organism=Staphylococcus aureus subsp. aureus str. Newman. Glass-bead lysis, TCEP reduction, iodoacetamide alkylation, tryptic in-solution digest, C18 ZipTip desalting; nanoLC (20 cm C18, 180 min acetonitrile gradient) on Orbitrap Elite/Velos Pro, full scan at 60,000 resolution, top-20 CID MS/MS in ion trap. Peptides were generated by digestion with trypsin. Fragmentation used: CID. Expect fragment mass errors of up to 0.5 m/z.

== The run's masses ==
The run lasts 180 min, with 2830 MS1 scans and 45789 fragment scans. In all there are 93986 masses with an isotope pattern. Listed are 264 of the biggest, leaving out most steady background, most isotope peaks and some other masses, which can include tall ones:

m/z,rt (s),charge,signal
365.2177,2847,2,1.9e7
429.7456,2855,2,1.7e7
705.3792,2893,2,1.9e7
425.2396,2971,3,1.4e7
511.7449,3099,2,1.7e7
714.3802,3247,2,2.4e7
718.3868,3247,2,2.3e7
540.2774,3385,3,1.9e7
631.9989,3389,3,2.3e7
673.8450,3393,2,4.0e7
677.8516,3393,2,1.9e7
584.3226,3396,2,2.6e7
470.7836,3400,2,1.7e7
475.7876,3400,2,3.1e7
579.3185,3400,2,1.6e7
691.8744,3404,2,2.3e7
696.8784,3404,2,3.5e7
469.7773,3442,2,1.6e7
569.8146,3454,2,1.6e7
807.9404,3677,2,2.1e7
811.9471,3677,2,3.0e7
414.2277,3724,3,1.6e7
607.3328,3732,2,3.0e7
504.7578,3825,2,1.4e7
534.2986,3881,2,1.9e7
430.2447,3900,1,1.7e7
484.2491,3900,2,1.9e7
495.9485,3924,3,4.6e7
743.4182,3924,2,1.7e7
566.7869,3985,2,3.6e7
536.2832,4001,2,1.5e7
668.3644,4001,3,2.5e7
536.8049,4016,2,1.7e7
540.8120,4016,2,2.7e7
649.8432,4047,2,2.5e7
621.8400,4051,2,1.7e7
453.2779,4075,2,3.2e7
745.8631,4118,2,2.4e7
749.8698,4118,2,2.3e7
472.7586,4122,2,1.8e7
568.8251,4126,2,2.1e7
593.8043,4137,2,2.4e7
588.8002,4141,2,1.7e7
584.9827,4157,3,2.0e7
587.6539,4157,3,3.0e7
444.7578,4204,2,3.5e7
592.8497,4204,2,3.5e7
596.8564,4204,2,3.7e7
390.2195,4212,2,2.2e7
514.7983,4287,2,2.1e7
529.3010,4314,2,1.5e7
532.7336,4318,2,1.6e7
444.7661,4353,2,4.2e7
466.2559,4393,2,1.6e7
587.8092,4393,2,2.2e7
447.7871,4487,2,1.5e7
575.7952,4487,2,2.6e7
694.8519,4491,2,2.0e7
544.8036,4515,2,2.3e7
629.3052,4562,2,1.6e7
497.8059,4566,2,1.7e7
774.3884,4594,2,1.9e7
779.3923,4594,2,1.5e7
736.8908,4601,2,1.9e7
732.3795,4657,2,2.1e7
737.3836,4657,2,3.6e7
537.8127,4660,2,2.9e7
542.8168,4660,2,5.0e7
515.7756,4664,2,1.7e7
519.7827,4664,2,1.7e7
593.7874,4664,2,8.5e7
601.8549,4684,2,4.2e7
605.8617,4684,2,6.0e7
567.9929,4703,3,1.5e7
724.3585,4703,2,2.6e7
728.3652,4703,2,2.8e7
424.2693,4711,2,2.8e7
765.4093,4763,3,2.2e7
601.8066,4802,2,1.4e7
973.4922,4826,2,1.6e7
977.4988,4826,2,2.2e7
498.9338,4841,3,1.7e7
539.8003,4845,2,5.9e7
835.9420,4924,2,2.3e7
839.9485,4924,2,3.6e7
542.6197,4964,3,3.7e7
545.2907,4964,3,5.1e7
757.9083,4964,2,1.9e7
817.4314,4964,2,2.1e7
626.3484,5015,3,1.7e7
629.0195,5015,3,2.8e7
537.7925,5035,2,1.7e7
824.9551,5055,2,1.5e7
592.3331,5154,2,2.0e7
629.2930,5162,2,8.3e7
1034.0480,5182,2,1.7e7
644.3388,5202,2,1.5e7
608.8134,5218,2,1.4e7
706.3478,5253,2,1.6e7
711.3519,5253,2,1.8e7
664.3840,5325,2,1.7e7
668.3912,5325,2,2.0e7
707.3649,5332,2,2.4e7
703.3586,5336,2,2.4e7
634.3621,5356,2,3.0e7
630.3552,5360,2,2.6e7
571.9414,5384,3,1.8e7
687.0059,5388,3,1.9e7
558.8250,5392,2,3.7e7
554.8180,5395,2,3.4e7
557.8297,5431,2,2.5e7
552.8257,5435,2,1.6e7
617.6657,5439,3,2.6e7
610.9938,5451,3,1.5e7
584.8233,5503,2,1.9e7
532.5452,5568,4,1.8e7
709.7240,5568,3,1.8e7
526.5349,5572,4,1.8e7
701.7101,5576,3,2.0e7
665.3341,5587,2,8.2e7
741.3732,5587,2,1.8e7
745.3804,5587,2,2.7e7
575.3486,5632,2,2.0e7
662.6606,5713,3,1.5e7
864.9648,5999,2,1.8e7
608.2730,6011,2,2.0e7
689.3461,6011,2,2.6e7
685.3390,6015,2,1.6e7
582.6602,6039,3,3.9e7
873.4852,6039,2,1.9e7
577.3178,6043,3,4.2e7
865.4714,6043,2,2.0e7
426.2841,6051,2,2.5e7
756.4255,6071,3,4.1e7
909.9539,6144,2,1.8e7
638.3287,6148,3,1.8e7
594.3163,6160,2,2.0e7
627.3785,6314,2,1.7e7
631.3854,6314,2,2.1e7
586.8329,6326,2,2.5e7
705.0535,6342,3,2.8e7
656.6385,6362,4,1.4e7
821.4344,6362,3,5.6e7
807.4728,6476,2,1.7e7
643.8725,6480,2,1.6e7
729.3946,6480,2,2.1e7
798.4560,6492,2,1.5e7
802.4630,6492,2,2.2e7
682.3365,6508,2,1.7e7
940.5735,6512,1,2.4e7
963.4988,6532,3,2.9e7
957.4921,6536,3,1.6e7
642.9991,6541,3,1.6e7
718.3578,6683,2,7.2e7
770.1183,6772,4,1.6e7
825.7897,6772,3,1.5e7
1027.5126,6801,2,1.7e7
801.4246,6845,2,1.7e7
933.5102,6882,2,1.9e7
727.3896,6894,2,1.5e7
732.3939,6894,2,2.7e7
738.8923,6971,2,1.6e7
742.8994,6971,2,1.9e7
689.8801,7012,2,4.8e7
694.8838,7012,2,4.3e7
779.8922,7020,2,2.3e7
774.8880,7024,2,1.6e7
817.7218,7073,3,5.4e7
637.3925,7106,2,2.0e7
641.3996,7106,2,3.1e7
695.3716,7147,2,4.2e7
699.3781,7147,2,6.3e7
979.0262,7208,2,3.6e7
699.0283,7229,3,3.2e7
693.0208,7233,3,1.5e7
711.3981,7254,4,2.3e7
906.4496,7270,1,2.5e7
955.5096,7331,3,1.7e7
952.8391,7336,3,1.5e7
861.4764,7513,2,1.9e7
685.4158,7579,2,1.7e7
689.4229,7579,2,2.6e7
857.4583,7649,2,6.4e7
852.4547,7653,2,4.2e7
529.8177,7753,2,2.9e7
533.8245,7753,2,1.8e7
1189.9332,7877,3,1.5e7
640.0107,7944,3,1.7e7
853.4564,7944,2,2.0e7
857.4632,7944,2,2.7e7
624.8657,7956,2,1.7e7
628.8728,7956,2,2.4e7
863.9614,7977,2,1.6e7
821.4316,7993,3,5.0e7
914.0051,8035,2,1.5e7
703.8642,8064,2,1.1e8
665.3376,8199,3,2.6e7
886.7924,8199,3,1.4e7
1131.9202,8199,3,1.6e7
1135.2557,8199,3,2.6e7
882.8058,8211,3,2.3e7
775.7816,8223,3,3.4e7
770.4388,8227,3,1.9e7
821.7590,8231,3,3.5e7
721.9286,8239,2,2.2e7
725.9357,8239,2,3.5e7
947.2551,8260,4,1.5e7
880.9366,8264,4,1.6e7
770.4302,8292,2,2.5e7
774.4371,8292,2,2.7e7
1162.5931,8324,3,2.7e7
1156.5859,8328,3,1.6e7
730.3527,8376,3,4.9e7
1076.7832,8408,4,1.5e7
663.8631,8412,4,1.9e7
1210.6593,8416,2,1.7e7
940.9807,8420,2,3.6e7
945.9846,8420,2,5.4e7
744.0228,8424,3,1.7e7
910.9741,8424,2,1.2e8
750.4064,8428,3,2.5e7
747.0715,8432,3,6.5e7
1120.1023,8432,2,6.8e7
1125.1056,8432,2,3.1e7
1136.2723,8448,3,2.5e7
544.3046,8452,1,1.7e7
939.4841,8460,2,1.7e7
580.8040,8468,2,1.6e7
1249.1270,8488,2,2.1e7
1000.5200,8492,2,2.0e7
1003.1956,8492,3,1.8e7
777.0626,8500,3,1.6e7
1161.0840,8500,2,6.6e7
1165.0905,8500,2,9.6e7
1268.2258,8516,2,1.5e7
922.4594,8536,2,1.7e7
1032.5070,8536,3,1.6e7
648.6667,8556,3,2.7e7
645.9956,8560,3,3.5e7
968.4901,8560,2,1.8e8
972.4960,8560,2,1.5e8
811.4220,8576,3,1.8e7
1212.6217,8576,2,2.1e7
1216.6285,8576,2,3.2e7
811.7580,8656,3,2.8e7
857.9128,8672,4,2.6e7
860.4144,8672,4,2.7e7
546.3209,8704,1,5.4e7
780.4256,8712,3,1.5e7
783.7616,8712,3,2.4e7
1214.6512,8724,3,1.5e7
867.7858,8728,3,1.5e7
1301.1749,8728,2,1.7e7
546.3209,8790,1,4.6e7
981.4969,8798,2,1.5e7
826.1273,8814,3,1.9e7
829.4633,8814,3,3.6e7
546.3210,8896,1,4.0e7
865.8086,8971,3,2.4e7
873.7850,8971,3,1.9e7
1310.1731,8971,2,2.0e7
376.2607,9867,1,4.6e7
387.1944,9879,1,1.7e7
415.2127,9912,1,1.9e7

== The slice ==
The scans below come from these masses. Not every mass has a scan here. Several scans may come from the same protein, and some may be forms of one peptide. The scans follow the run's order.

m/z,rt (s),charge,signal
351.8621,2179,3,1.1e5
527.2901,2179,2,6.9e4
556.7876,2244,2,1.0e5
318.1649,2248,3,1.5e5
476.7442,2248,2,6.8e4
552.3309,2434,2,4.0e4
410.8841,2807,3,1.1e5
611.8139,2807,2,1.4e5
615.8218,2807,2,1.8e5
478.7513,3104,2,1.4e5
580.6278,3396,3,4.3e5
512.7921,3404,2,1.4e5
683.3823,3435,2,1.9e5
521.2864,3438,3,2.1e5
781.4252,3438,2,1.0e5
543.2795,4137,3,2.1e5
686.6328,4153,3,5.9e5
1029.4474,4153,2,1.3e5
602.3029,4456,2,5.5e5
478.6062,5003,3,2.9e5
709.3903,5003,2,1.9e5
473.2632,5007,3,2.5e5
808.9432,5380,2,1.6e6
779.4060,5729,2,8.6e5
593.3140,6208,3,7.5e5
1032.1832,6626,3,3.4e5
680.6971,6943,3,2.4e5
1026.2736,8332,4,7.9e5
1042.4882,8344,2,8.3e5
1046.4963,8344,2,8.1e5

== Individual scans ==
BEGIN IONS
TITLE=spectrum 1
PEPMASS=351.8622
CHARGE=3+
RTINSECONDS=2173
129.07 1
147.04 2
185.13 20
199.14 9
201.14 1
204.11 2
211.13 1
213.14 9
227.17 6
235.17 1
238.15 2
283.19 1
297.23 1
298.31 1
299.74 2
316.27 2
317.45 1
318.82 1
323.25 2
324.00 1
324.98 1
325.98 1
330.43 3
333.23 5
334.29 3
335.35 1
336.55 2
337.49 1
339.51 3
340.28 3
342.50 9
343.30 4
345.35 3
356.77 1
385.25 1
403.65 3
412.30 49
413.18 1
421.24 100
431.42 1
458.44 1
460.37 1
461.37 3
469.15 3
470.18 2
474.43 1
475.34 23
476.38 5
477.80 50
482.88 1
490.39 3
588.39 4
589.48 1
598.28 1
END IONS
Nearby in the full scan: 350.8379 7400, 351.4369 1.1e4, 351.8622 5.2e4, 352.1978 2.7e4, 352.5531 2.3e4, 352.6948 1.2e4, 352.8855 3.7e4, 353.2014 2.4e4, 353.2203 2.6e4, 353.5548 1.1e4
Assignment: VIENHYIR(+10.01), 99%
Protein: NH(3)-dependent NAD(+) synthetase (nadE, A0A380EL27)
Fragment ions: 185.13 is y1, 461.37 is y3, 421.24 is y6(2+), 477.80 is y7(2+), 213.14 is b2, 342.50 is b3, 412.30 is y6-18(2+)

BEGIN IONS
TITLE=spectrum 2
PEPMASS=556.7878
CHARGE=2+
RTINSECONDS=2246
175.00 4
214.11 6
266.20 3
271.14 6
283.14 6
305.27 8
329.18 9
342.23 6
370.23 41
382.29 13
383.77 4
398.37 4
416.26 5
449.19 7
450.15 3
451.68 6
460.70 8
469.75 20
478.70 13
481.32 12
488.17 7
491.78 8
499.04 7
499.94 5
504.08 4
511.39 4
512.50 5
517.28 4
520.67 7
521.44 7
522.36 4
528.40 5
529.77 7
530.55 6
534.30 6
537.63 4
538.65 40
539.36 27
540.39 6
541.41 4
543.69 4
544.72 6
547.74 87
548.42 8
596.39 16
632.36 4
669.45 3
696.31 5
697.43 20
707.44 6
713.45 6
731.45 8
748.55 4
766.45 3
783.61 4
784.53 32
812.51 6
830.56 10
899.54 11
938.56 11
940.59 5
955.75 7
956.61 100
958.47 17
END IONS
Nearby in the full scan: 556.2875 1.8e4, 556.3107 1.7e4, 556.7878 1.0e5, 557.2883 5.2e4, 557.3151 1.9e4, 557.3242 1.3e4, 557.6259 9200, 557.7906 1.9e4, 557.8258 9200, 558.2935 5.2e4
Assignment: GVGDSTDVVQK(+8.01), 99%
Protein: Histidine--tRNA ligase (hisS, A6QHH3)
Fragment ions: 283.14 is y2, 382.29 is y3, 481.32 is y4, 596.39 is y5, 697.43 is y6, 784.53 is y7, 899.54 is y8, 956.61 is y9, 478.70 is y9(2+), 214.11 is b3, 329.18 is b4, 416.26 is b5, 517.28 is b6, 632.36 is b7, 731.45 is b8, 830.56 is b9, 958.47 is b10, 266.20 is y2-17, 766.45 is y7-18, 938.56 is y9-18, 469.75 is y9-18(2+), 713.45 is b8-18, 812.51 is b9-18, 547.74 is prec-18(2+)

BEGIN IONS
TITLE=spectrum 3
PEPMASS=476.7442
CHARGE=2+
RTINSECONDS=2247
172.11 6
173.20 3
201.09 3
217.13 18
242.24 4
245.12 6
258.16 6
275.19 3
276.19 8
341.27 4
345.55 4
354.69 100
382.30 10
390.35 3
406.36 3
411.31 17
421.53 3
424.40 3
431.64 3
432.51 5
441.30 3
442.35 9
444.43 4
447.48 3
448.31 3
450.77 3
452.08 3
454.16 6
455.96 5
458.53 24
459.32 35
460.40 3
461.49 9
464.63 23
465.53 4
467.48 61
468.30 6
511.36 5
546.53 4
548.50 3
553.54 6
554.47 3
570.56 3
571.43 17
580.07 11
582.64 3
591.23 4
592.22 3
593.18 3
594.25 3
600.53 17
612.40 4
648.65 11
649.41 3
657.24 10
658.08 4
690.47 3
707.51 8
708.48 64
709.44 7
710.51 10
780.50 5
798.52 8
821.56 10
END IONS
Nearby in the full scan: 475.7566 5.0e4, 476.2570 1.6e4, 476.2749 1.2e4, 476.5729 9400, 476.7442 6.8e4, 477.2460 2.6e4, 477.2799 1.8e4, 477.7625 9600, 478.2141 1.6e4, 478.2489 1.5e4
Assignment: MLHETWK(+8.01), 99%
Protein: Uncharacterized protein (NWMN_1323, A0A0H3K8I5)
Fragment ions: 341.27 is y2, 442.35 is y3, 571.43 is y4, 708.48 is y5, 354.69 is y5(2+), 821.56 is y6, 411.31 is y6(2+), 382.30 is b3, 511.36 is b4, 612.40 is b5, 798.52 is b6, 424.40 is y3-18, 690.47 is y5-18, 780.50 is b6-18, 217.13 is a2, 467.48 is prec-18(2+), 709.44 is y5 M+1

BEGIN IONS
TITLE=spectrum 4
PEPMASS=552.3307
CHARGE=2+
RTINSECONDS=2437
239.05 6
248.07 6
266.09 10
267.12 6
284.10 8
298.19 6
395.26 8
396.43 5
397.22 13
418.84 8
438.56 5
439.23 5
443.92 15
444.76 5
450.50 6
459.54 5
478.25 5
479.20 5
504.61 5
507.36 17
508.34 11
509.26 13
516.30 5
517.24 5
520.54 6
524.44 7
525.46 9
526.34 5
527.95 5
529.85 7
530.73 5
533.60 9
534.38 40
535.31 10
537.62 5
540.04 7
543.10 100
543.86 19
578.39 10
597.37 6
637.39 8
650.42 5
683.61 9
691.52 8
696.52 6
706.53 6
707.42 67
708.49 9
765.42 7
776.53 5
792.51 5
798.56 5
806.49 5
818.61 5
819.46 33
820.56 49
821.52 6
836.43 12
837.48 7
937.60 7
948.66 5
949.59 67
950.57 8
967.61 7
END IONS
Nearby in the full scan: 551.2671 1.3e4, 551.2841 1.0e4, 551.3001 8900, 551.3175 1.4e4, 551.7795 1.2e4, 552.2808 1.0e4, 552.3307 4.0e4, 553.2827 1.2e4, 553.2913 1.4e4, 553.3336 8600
Assignment: R(+10.01)QIVAELEK(+8.01), 99%
Protein: Fructosamine kinase family protein (NWMN_2487, A0A0H3KF91)
Fragment ions: 284.10 is y2, 397.22 is y3, 597.37 is y5, 696.52 is y6, 937.60 is y8, 507.36 is b4, 578.39 is b5, 707.42 is b6, 820.56 is b7, 949.59 is b8, 266.09 is y2-18, 509.26 is y4-17, 543.10 is prec-18(2+), 708.49 is b6 M+1, 821.52 is b7 M+1, 950.57 is b8 M+1

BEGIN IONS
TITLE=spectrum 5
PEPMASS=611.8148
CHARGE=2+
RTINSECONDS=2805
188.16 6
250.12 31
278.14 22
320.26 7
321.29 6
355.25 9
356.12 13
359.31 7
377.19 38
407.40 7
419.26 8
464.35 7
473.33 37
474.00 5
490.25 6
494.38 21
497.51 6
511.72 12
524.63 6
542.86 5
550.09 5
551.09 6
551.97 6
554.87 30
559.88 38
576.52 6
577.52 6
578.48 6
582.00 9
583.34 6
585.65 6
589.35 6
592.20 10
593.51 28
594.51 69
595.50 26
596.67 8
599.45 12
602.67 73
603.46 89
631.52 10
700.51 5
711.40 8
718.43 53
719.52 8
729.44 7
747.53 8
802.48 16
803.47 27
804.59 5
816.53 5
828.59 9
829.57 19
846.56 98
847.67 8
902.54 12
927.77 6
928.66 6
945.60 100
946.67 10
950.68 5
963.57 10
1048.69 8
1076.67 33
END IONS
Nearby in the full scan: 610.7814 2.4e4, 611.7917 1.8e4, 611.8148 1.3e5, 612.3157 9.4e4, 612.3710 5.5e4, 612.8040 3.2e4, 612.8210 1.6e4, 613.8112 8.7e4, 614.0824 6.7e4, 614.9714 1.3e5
Assignment: NYVQSHSFIK, 99%
Protein: NH(3)-dependent NAD(+) synthetase (nadE, A0A380EL27)
Fragment ions: 407.40 is y3, 494.38 is y4, 631.52 is y5, 718.43 is y6, 846.56 is y7, 945.60 is y8, 473.33 is y8(2+), 554.87 is y9(2+), 278.14 is b2, 377.19 is b3, 592.20 is b5, 729.44 is b6, 816.53 is b7, 963.57 is b8, 1076.67 is b9, 700.51 is y6-18, 828.59 is y7-18, 829.57 is y7-17, 359.31 is b3-18, 711.40 is b6-18, 250.12 is a2, 1048.69 is a9, 602.67 is prec-18(2+), 719.52 is y6 M+1, 847.67 is y7 M+1, 946.67 is y8 M+1

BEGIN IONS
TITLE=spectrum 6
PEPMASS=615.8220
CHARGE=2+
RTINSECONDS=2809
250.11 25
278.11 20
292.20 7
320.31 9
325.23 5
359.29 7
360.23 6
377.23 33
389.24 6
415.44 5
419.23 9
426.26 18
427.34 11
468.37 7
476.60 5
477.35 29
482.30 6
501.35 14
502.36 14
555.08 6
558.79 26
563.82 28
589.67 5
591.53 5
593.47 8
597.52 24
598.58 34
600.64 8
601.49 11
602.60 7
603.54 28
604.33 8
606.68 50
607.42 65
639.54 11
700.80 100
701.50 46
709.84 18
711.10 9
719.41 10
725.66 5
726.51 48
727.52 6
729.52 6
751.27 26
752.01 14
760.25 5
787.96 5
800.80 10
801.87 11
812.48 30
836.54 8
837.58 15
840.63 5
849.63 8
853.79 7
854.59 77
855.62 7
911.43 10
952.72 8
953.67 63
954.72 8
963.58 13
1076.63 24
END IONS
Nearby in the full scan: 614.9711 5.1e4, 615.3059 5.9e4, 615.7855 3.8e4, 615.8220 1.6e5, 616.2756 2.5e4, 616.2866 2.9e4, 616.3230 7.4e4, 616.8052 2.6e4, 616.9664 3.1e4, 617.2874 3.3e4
Compared with scan 5, this peptide measures about 8.01 Da heavier. Shared peaks include that scan's b2, b3, b6, b8 and b9. Moved by the same mass: scan 5's y3 to 415.44, y4 to 502.36, y5 to 639.54, y6 to 726.51, y7 to 854.59.
Assignment: NYVQSHSFIK(+8.01), 99%
Protein: NH(3)-dependent NAD(+) synthetase (nadE, A0A380EL27)
Fragment ions: 415.44 is y3, 502.36 is y4, 639.54 is y5, 320.31 is y5(2+), 726.51 is y6, 854.59 is y7, 953.67 is y8, 278.11 is b2, 377.23 is b3, 729.52 is b6, 963.58 is b8, 482.30 is b8(2+), 1076.63 is b9, 836.54 is y7-18, 837.58 is y7-17, 468.37 is y8-18(2+), 359.29 is b3-18, 477.35 is a4 or y8(2+), 606.68 is prec-18(2+), 727.52 is y6 M+1, 855.62 is y7 M+1, 954.72 is y8 M+1

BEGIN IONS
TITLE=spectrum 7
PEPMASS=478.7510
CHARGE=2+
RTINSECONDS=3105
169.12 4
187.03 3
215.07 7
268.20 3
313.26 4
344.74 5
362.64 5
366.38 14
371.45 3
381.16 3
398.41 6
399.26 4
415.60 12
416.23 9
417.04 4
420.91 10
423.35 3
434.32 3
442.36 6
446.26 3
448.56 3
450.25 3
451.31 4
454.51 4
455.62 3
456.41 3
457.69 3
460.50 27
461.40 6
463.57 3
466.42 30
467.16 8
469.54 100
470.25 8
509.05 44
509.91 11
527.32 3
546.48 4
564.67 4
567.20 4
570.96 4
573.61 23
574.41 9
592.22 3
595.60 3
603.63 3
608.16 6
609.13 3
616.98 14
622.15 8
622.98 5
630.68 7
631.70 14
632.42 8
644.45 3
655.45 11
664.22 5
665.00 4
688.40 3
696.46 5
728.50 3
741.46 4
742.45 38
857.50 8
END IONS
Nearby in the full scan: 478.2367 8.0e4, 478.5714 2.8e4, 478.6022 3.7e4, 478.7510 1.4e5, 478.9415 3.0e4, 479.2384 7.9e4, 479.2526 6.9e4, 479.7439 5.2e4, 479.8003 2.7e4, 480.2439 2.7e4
Assignment: VDSWGVGTK(+8.01), 98%
Protein: NH(3)-dependent NAD(+) synthetase (nadE, A0A380EL27)
Fragment ions: 313.26 is y3, 655.45 is y6, 742.45 is y7, 857.50 is y8, 215.07 is b2, 644.45 is b6, 451.31 is y5-18, 527.32 is b5-18

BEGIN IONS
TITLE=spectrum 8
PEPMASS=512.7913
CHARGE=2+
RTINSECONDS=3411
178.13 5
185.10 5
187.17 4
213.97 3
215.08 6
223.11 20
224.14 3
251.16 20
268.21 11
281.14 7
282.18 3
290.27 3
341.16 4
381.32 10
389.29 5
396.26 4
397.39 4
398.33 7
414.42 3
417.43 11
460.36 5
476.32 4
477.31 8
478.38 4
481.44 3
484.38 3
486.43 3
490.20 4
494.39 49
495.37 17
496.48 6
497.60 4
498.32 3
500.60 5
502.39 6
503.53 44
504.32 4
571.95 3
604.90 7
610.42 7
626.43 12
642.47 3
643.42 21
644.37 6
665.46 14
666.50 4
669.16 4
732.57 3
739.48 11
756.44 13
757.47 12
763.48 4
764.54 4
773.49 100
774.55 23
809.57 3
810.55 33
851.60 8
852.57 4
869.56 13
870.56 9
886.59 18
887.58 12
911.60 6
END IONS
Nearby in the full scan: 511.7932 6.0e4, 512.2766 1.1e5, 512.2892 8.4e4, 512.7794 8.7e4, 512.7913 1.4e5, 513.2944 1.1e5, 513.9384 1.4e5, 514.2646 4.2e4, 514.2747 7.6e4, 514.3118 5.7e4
Assignment: ITALQDDIK(+8.01), 99%
Protein: FtsK/SpoIIIE (DNA translocase stage III) family protein (NWMN_1634, A0A0H3K908)
Fragment ions: 498.32 is y4, 626.43 is y5, 739.48 is y6, 810.55 is y7, 911.60 is y8, 642.47 is b6, 757.47 is b7, 870.56 is b8, 381.32 is b4-18, 187.17 is a2, 268.21 is b3-18 or y2, 503.53 is prec-18(2+)

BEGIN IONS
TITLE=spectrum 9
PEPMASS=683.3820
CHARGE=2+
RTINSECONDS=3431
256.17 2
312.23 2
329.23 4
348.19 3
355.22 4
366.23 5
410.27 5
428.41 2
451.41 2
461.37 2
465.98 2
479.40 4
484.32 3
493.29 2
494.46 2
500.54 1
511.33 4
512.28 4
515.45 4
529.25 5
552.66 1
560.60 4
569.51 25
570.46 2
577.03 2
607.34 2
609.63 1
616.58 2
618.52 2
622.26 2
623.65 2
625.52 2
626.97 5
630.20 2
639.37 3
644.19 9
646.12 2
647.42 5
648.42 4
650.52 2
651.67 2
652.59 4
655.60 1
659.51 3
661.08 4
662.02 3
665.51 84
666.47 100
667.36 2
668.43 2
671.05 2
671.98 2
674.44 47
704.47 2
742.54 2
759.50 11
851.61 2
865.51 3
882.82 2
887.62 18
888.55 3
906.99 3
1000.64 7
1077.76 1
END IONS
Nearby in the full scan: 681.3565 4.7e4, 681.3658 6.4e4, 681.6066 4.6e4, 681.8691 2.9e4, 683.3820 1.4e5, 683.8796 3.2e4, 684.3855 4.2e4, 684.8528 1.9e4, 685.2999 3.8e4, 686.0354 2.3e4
Assignment: LDHLKDELLNR, 99%
Protein: Fructosamine kinase family protein (NWMN_2487, A0A0H3KF91)
Fragment ions: 515.45 is y4, 759.50 is y6, 887.62 is y7, 1000.64 is y8, 569.51 is y9(2+), 626.97 is y10(2+), 366.23 is b3, 479.40 is b4, 348.19 is b3-18, 461.37 is b4-18, 704.47 is b6-18, 674.44 is prec-18(2+), 888.55 is y7 M+1

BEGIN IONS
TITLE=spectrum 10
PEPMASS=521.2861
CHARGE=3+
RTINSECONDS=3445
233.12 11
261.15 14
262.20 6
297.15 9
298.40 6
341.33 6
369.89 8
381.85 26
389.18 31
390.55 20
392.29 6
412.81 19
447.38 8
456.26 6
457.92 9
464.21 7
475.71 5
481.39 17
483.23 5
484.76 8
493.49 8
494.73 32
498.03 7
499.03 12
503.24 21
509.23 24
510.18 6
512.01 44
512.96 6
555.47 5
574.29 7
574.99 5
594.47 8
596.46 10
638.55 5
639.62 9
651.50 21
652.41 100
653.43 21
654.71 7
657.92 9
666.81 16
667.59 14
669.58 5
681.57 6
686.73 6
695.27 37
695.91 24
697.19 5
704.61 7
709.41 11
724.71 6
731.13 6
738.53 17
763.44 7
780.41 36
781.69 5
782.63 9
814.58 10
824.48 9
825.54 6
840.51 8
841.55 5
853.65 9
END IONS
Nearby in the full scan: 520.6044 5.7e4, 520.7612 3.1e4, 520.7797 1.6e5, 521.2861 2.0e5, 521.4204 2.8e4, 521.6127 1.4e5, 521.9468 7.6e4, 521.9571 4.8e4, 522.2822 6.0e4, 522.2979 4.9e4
Assignment: TQK(+8.01)DDLDSGIQVVK(+8.01), 99%
Protein: Molybdopterin molybdenumtransferase (moeA, P65407)
Fragment ions: 481.39 is y4, 594.47 is y5, 651.50 is y6, 738.53 is y7, 369.89 is y7(2+), 853.65 is y8, 666.81 is y12(2+), 731.13 is y13(2+), 709.41 is b6, 824.48 is b7, 412.81 is b7(2+), 456.26 is b8(2+), 484.76 is b9(2+), 704.61 is b13(2+), 657.92 is y12-18(2+), 596.46 is b11-18(2+) or b5

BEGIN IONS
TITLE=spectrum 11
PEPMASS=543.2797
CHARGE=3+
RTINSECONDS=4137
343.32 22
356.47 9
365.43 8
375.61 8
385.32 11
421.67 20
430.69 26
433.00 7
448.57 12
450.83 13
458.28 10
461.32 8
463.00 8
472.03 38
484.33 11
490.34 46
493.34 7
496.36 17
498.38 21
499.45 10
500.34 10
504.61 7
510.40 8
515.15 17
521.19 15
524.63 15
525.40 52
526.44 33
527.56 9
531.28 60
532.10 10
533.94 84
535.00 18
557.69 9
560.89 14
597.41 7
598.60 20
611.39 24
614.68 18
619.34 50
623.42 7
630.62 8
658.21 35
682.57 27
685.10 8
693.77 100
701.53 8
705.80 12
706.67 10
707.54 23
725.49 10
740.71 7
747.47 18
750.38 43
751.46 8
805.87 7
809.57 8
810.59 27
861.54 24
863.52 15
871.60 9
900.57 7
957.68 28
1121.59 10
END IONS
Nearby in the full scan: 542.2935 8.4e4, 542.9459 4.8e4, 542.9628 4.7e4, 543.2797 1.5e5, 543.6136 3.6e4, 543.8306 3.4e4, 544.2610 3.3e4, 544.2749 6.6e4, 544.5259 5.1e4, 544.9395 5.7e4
Assignment: QIASNDK(+8.01)LMEFGTR(+10.01), 99%
Protein: NH(3)-dependent NAD(+) synthetase (nadE, A0A380EL27)
Fragment ions: 343.32 is y3, 490.34 is y4, 619.34 is y5, 750.38 is y6, 863.52 is y7, 557.69 is y9(2+), 658.21 is y11(2+), 693.77 is y12(2+), 463.00 is y12(3+), 685.10 is y12-18(2+), 611.39 is b6-18, 747.47 is b7-18, 560.89 is b10-18(2+), 496.36 is b5-18 or b9-18(2+), 751.46 is y6 M+1

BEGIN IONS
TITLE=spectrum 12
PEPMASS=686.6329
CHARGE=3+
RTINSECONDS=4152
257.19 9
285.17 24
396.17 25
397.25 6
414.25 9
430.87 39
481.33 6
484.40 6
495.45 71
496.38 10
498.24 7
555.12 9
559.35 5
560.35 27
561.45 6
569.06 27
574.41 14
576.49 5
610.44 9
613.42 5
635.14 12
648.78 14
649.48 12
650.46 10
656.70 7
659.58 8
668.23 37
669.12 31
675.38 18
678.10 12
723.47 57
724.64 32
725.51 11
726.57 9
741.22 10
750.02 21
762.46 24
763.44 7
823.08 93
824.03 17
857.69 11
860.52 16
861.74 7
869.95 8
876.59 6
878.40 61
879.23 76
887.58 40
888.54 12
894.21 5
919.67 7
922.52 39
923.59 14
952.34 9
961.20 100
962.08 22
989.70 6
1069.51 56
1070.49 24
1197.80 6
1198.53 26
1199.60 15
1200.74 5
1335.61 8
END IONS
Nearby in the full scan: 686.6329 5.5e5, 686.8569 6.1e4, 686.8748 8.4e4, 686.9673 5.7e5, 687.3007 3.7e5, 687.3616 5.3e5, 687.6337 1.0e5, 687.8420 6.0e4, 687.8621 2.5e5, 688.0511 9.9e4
Assignment: HFEPVIHEFC(+57.02)SDC(+57.02)QSR(+10.01), 99%
Protein: Histidine--tRNA ligase (hisS, A6QHH3)
Fragment ions: 560.35 is y4, 675.38 is y5, 762.46 is y6, 922.52 is y7, 1069.51 is y8, 1198.53 is y9, 1335.61 is y10, 668.23 is y10(2+), 823.08 is y13(2+), 887.58 is y14(2+), 961.20 is y15(2+), 285.17 is b2, 414.25 is b3, 610.44 is b5, 723.47 is b6, 860.52 is b7, 430.87 is b7(2+), 989.70 is b8, 495.45 is b8(2+), 569.06 is b9(2+), 648.78 is b10(2+), 750.02 is b12(2+), 894.21 is b14(2+), 659.58 is y10-18(2+), 396.17 is b3-18, 257.19 is a2, 397.25 is b3-18 M+1, 561.45 is y4 M+1, 724.64 is b6 M+1, 763.44 is y6 M+1, 923.59 is y7 M+1, 1070.49 is y8 M+1, 1199.60 is y9 M+1

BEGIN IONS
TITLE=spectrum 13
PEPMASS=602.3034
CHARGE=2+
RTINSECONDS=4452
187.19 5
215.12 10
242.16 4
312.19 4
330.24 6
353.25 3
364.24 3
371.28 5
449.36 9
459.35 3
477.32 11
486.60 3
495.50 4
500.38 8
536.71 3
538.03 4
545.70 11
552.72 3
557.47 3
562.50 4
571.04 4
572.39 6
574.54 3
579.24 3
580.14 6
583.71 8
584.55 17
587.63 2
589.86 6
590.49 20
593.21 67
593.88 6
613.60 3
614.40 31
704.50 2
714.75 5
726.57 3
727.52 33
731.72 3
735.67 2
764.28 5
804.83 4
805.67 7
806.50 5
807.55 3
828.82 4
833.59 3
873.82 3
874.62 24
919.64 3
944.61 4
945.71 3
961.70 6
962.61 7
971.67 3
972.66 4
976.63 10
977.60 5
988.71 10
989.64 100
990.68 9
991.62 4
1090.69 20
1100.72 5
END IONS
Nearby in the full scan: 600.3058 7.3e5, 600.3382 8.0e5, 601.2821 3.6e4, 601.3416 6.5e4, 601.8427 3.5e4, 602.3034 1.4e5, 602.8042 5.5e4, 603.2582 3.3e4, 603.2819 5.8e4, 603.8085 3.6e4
Assignment: ITDFLNEESK(+8.01), 99%
Protein: Histidine--tRNA ligase (hisS, A6QHH3)
Fragment ions: 371.28 is y3, 500.38 is y4, 614.40 is y5, 727.52 is y6, 874.62 is y7, 989.64 is y8, 1090.69 is y9, 545.70 is y9(2+), 215.12 is b2, 330.24 is b3, 477.32 is b4, 590.49 is b5, 704.50 is b6, 833.59 is b7, 962.61 is b8, 353.25 is y3-18, 971.67 is y8-18, 972.66 is y8-17, 312.19 is b3-18, 459.35 is b4-18, 572.39 is b5-18, 944.61 is b8-18, 187.19 is a2, 449.36 is a4, 562.50 is a5, 593.21 is prec-18(2+), 945.71 is b8-18 M+1, 990.68 is y8 M+1

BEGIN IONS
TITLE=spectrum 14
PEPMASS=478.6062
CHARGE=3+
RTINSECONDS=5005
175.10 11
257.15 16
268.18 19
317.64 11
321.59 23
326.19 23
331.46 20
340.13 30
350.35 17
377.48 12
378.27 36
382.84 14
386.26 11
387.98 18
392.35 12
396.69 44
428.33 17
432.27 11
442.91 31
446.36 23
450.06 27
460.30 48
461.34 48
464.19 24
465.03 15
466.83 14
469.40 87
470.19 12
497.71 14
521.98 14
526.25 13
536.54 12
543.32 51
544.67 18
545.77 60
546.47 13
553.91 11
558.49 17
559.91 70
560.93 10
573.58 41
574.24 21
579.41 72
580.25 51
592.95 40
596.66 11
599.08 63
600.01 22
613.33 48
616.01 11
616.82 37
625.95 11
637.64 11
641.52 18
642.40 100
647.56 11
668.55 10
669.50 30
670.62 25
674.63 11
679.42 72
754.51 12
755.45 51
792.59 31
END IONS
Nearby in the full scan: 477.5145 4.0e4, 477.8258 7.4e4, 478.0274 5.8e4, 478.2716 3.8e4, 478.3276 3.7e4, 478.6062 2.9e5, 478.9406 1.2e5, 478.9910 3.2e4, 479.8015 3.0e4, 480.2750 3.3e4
Assignment: SK(+8.01)LQDVIVQEMK(+8.01), 65%
Protein: NH(3)-dependent NAD(+) synthetase (nadE, A0A380EL27), if the peptide is right
Fragment ions: 543.32 is y4, 642.40 is y5, 755.45 is y6, 378.27 is y6(2+), 679.42 is b6, 340.13 is b6(2+), 792.59 is b7, 396.69 is b7(2+), 446.36 is b8(2+), 268.18 is y2-18, 526.25 is y4-17

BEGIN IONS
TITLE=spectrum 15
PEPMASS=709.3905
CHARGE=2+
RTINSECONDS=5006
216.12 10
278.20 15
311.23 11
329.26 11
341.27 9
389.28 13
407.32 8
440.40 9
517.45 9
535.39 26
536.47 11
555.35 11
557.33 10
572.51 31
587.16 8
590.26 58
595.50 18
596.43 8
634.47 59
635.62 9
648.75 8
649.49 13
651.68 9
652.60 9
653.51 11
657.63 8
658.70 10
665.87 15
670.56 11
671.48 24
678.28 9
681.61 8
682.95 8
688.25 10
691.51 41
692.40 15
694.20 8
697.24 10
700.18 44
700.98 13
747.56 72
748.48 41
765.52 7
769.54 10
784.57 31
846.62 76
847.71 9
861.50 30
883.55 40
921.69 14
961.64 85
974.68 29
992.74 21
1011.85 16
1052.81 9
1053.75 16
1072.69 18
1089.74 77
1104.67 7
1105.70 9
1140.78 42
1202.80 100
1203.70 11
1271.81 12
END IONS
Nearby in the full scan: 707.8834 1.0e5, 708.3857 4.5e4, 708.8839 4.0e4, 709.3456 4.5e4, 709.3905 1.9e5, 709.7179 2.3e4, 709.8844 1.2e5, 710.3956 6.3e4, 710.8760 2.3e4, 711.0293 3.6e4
Assignment: SKLQDVIVQEMK, 99%
Protein: NH(3)-dependent NAD(+) synthetase (nadE, A0A380EL27)
Fragment ions: 278.20 is y2, 407.32 is y3, 535.39 is y4, 634.47 is y5, 747.56 is y6, 846.62 is y7, 961.64 is y8, 1089.74 is y9, 1202.80 is y10, 216.12 is b2, 329.26 is b3, 572.51 is b5, 671.48 is b6, 784.57 is b7, 883.55 is b8, 1011.85 is b9, 1140.78 is b10, 1271.81 is b11, 389.28 is y3-18, 517.45 is y4-18, 1072.69 is y9-17, 440.40 is b4-17, 555.35 is b5-17, 653.51 is b6-18, 700.18 is prec-18(2+), 536.47 is y4 M+1, 635.62 is y5 M+1, 748.48 is y6 M+1, 847.71 is y7 M+1, 1203.70 is y10 M+1

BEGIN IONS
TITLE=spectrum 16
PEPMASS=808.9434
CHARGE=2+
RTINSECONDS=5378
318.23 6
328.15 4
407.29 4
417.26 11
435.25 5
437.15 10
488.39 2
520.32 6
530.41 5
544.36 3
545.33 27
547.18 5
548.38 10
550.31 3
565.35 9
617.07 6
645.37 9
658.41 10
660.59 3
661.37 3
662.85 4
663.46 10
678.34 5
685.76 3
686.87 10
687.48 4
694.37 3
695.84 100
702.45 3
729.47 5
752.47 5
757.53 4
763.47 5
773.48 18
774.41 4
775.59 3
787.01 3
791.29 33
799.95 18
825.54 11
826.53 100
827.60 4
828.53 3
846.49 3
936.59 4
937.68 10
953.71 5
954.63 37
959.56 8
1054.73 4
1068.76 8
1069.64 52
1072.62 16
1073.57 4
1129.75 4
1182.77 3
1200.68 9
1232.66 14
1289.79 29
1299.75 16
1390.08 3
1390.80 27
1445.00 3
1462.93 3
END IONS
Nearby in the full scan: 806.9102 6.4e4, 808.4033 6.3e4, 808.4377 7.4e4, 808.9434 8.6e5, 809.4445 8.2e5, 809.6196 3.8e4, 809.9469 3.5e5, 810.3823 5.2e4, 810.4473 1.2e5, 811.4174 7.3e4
Assignment: LITGYDQPALGAVYK(+8.01), 99%
Protein: NH(3)-dependent NAD(+) synthetase (nadE, A0A380EL27)
Fragment ions: 318.23 is y2, 417.26 is y3, 488.39 is y4, 545.33 is y5, 658.41 is y6, 729.47 is y7, 826.53 is y8, 954.63 is y9, 1069.64 is y10, 1232.66 is y11, 617.07 is y11(2+), 1289.79 is y12, 1390.80 is y13, 695.84 is y13(2+), 752.47 is y14(2+), 328.15 is b3, 548.38 is b5, 663.46 is b6, 791.29 is b7, 959.56 is b9, 1072.62 is b10, 1129.75 is b11, 1200.68 is b12, 1299.75 is b13, 1462.93 is b14, 936.59 is y9-18, 686.87 is y13-18(2+), 530.41 is b5-18, 645.37 is b6-18, 773.48 is b7-18, 1054.73 is b10-18, 1182.77 is b12-18, 520.32 is a5, 763.47 is a7, 799.95 is prec-18(2+), 827.60 is y8 M+1, 1073.57 is b10 M+1

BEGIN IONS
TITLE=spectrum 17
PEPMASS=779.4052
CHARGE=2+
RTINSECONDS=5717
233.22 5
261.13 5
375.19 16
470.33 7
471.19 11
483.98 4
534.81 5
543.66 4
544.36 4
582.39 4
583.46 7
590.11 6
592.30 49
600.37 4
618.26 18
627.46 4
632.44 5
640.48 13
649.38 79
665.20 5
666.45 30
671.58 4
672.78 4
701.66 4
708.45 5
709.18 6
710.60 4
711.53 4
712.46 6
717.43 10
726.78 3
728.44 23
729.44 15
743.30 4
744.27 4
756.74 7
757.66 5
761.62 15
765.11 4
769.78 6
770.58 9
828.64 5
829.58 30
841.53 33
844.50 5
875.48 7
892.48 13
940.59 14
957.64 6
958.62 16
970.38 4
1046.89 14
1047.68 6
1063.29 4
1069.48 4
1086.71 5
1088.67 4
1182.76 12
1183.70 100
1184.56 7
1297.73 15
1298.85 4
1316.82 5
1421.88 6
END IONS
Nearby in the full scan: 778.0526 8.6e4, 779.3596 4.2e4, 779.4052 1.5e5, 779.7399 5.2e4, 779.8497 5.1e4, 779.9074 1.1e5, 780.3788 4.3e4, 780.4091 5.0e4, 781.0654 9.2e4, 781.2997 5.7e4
Assignment: FLNPQEYPVDLSK(+8.01), 99%
Protein: NH(3)-dependent NAD(+) synthetase (nadE, A0A380EL27)
Fragment ions: 470.33 is y4, 666.45 is y6, 829.58 is y7, 958.62 is y8, 1086.71 is y9, 1183.70 is y10, 592.30 is y10(2+), 1297.73 is y11, 649.38 is y11(2+), 261.13 is b2, 375.19 is b3, 600.37 is b5, 729.44 is b6, 892.48 is b7, 1088.67 is b9, 1316.82 is b11, 940.59 is y8-18, 640.48 is y11-18(2+), 582.39 is b5-18, 711.53 is b6-18, 712.46 is b6-17, 875.48 is b7-17, 233.22 is a2, 770.58 is prec-18(2+), 1184.56 is y10 M+1

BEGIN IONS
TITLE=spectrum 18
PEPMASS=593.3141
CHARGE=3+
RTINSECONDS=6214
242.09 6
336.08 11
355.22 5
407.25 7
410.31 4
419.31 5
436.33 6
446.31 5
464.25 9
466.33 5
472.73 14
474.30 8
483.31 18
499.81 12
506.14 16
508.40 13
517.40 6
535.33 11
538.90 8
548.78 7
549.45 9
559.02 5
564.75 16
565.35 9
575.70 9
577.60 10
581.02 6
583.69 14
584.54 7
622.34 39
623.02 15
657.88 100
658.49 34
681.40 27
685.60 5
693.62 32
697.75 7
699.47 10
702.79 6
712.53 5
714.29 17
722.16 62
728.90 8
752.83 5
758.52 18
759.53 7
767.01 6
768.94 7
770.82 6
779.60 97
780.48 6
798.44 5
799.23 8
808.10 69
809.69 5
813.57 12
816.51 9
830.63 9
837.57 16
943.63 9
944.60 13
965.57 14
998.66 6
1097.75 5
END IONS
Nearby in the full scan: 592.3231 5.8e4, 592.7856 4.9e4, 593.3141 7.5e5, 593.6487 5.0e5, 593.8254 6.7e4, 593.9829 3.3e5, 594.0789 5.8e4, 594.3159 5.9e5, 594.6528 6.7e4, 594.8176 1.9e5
Assignment: YGDGAADIAPIFGLNKR, 99%
Protein: NH(3)-dependent NAD(+) synthetase (nadE, A0A380EL27)
Fragment ions: 944.60 is y8, 472.73 is y8(2+), 508.40 is y9(2+), 564.75 is y10(2+), 622.34 is y11(2+), 657.88 is y12(2+), 693.62 is y13(2+), 722.16 is y14(2+), 779.60 is y15(2+), 808.10 is y16(2+), 336.08 is b3, 464.25 is b5, 535.33 is b6, 466.33 is b10(2+), 681.40 is b14(2+), 446.31 is b5-18

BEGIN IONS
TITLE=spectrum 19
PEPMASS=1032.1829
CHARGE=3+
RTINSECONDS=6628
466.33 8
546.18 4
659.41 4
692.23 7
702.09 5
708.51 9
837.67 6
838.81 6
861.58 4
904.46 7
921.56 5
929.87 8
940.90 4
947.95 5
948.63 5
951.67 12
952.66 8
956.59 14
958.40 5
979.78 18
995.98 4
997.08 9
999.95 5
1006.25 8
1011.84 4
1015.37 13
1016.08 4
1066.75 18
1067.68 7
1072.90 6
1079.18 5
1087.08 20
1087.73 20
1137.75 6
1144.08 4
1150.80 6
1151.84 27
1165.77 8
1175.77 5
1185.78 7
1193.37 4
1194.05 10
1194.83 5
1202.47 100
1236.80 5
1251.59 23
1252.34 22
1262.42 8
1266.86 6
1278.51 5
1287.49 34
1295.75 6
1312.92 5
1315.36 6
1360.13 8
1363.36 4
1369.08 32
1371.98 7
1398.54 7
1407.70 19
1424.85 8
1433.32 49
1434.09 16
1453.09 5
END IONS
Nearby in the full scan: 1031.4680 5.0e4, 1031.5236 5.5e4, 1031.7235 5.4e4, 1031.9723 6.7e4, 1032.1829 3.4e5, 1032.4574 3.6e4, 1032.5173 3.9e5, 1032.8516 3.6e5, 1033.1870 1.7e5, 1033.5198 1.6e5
Assignment: TQEYAVTESQVNNIDK(+8.01)TVDNEIELAPR(+10.01), 99%
Protein: FtsK/SpoIIIE (DNA translocase stage III) family protein (NWMN_1634, A0A0H3K908)
Fragment ions: 466.33 is y4, 708.51 is y6, 837.67 is y7, 951.67 is y8, 1066.75 is y9, 1165.77 is y10, 1266.86 is y11, 702.09 is y12(2+), 929.87 is y16(2+), 979.78 is y17(2+), 1087.08 is y19(2+), 1151.84 is y20(2+), 1202.47 is y21(2+), 1251.59 is y22(2+), 1287.49 is y23(2+), 1369.08 is y24(2+), 1433.32 is y25(2+), 1137.75 is b10, 1236.80 is b11, 1015.37 is b18(2+), 1315.36 is b23(2+), 1371.98 is b24(2+), 904.46 is b8-18, 952.66 is y8 M+1, 1067.68 is y9 M+1

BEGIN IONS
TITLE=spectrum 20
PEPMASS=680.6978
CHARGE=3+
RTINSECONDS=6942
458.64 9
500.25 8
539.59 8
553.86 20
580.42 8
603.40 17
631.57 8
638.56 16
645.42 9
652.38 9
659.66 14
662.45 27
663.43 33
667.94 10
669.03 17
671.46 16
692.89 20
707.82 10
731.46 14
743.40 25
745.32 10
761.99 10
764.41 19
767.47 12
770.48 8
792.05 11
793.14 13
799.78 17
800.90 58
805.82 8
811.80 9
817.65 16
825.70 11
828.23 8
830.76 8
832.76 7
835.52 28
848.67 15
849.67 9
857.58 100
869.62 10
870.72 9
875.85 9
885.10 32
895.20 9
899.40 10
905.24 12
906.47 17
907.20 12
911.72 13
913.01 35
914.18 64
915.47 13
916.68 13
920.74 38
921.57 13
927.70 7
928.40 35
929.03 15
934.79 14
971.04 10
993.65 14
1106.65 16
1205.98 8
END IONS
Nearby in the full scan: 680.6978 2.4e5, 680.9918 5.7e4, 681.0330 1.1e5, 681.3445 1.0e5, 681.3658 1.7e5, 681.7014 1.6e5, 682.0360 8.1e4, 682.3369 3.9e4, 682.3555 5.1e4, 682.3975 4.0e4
Assignment: SLNHILAEDIVATYDIPR, 99%
Protein: Molybdopterin molybdenumtransferase (moeA, P65407)
Fragment ions: 500.25 is y4, 663.43 is y5, 764.41 is y6, 835.52 is y7, 920.74 is y16(2+), 993.65 is b9, 1106.65 is b10, 553.86 is b10(2+), 603.40 is b11(2+), 885.10 is b16(2+), 645.42 is y5-18, 731.46 is b7-18, 761.99 is b14-18(2+)

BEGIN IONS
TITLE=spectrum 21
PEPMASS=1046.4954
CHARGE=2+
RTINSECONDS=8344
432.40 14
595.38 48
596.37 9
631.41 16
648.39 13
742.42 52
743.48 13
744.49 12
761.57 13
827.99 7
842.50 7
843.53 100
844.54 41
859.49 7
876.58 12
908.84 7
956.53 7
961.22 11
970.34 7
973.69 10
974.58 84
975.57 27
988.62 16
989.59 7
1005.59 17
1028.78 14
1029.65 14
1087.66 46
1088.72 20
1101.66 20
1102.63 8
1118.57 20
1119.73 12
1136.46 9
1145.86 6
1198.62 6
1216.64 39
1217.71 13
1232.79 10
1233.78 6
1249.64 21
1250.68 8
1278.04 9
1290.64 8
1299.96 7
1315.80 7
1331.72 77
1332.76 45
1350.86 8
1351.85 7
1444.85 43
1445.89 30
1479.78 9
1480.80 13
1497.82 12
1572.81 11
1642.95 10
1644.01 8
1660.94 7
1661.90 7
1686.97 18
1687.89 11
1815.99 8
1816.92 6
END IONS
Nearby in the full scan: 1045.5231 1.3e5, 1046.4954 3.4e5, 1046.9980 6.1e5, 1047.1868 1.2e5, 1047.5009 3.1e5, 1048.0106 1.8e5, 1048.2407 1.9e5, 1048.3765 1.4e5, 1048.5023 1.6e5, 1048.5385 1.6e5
Assignment: YIENQLDELMTFYNYK(+8.01), 99%
Protein: Histidine--tRNA ligase (hisS, A6QHH3)
Fragment ions: 432.40 is y3, 595.38 is y4, 742.42 is y5, 843.53 is y6, 974.58 is y7, 1087.66 is y8, 1216.64 is y9, 1331.72 is y10, 1444.85 is y11, 1572.81 is y12, 1686.97 is y13, 1815.99 is y14, 908.84 is y14(2+), 648.39 is b5, 761.57 is b6, 876.58 is b7, 1005.59 is b8, 1118.57 is b9, 1249.64 is b10, 1350.86 is b11, 1497.82 is b12, 1660.94 is b13, 956.53 is y7-18, 1198.62 is y9-18, 631.41 is b5-17, 859.49 is b7-17, 988.62 is b8-17, 1101.66 is b9-17, 1479.78 is b12-18, 1480.80 is b12-17, 1642.95 is b13-18, 596.37 is y4 M+1, 844.54 is y6 M+1, 975.57 is y7 M+1, 989.59 is b8-17 M+1, 1088.72 is y8 M+1, 1102.63 is b9-17 M+1, 1119.73 is b9 M+1, 1217.71 is y9 M+1, 1250.68 is b10 M+1, 1332.76 is y10 M+1, 1351.85 is b11 M+1, 1445.89 is y11 M+1, 1644.01 is b13-18 M+1, 1661.90 is b13 M+1, 1687.89 is y13 M+1, 1816.92 is y14 M+1

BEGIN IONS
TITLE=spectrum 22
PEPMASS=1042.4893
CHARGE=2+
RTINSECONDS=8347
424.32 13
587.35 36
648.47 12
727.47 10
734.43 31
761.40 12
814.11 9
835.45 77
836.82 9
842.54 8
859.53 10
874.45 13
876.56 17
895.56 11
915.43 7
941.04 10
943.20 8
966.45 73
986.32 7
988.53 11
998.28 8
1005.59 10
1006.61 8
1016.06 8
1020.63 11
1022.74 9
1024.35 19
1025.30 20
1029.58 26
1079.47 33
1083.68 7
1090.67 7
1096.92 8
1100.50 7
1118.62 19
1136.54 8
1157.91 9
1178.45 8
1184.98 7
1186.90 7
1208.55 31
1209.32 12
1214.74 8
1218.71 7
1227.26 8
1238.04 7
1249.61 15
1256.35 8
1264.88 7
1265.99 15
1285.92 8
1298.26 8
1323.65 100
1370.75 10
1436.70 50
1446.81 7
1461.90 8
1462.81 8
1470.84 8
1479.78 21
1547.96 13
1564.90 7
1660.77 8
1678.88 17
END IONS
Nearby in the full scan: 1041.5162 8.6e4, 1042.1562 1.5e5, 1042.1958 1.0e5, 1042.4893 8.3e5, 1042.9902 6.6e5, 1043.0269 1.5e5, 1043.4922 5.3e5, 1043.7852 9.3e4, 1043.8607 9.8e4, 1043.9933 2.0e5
Against scan 21, this peptide measures about 8.01 Da lighter. The peaks in common include that scan's b5, b6, b7, b8, b9, b10 and b13. Moved by the same mass: that scan's y3 to 424.32, y4 to 587.35, y5 to 734.43, y6 to 835.45, y7 to 966.45.
Assignment: YIENQLDELMTFYNYK, 99%
Protein: Histidine--tRNA ligase (hisS, A6QHH3)
Fragment ions: 424.32 is y3, 587.35 is y4, 734.43 is y5, 835.45 is y6, 966.45 is y7, 1079.47 is y8, 1208.55 is y9, 1323.65 is y10, 1436.70 is y11, 1564.90 is y12, 1678.88 is y13, 648.47 is b5, 761.40 is b6, 876.56 is b7, 1005.59 is b8, 1118.62 is b9, 1249.61 is b10, 1660.77 is b13, 895.56 is y14-18(2+), 859.53 is b7-17, 988.53 is b8-17, 1100.50 is b9-18, 1479.78 is b12-18, 1090.67 is a9, 1006.61 is b8 M+1

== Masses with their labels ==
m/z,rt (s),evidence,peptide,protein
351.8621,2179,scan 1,VIENHYIR(+10.01),nadE
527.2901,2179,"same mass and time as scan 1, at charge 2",VIENHYIR(+10.01),nadE
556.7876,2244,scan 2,GVGDSTDVVQK(+8.01),hisS
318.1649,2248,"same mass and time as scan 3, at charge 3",MLHETWK(+8.01),Uncharacterized protein (A0A0H3K8I5)
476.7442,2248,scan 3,MLHETWK(+8.01),Uncharacterized protein (A0A0H3K8I5)
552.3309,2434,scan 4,R(+10.01)QIVAELEK(+8.01),Fructosamine kinase family protein (A0A0H3KF91)
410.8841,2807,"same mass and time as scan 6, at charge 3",NYVQSHSFIK(+8.01),nadE
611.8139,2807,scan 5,NYVQSHSFIK,nadE
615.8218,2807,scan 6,NYVQSHSFIK(+8.01),nadE
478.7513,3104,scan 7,VDSWGVGTK(+8.01),nadE
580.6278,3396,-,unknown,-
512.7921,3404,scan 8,ITALQDDIK(+8.01),FtsK/SpoIIIE (DNA translocase stage III) family protein (A0A0H3K908)
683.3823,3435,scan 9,LDHLKDELLNR,Fructosamine kinase family protein (A0A0H3KF91)
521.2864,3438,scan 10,TQK(+8.01)DDLDSGIQVVK(+8.01),moeA
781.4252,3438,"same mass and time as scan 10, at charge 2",TQK(+8.01)DDLDSGIQVVK(+8.01),moeA
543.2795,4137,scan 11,QIASNDK(+8.01)LMEFGTR(+10.01),nadE
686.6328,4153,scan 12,HFEPVIHEFC(+57.02)SDC(+57.02)QSR(+10.01),hisS
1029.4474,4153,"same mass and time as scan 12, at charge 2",HFEPVIHEFC(+57.02)SDC(+57.02)QSR(+10.01),hisS
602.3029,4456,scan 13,ITDFLNEESK(+8.01),hisS
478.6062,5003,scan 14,SK(+8.01)LQDVIVQEMK(+8.01) (uncertain),"nadE, if the peptide is right"
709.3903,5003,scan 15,SKLQDVIVQEMK,nadE
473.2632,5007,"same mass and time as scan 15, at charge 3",SKLQDVIVQEMK,nadE
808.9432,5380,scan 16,LITGYDQPALGAVYK(+8.01),nadE
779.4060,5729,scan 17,FLNPQEYPVDLSK(+8.01),nadE
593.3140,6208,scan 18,YGDGAADIAPIFGLNKR,nadE
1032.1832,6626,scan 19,TQEYAVTESQVNNIDK(+8.01)TVDNEIELAPR(+10.01),FtsK/SpoIIIE (DNA translocase stage III) family protein (A0A0H3K908)
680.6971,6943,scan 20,SLNHILAEDIVATYDIPR,moeA
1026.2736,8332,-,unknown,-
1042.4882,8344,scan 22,YIENQLDELMTFYNYK,hisS
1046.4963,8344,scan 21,YIENQLDELMTFYNYK(+8.01),hisS

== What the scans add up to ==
- Scans 1, 5, 6, 7, 11, 15, 16, 17 and 18: 8 peptides of NH(3)-dependent NAD(+) synthetase (nadE, A0A380EL27). These scans cover residues 49-62, 209-232, 353-365, 390-401, 421-430, 561-577 and 637-644 of its 661 residues. Scan 14 may belong here too.
- Scans 2, 12, 13, 21 and 22: 4 peptides of Histidine--tRNA ligase (hisS, A6QHH3). These scans cover residues 21-36, 52-62, 182-197 and 223-232 of its 420 residues.
- Scans 4 and 9: 2 peptides of Fructosamine kinase family protein (NWMN_2487, A0A0H3KF91). These scans cover residues 146-156 and 172-180 of its 288 residues.
- Scans 8 and 19: 2 peptides of FtsK/SpoIIIE (DNA translocase stage III) family protein (NWMN_1634, A0A0H3K908). These scans cover residues 505-531 and 880-888 of its 1274 residues.
- Scans 10 and 20: 2 peptides of Molybdopterin molybdenumtransferase (moeA, P65407). These scans cover residues 35-52 and 230-243 of its 419 residues.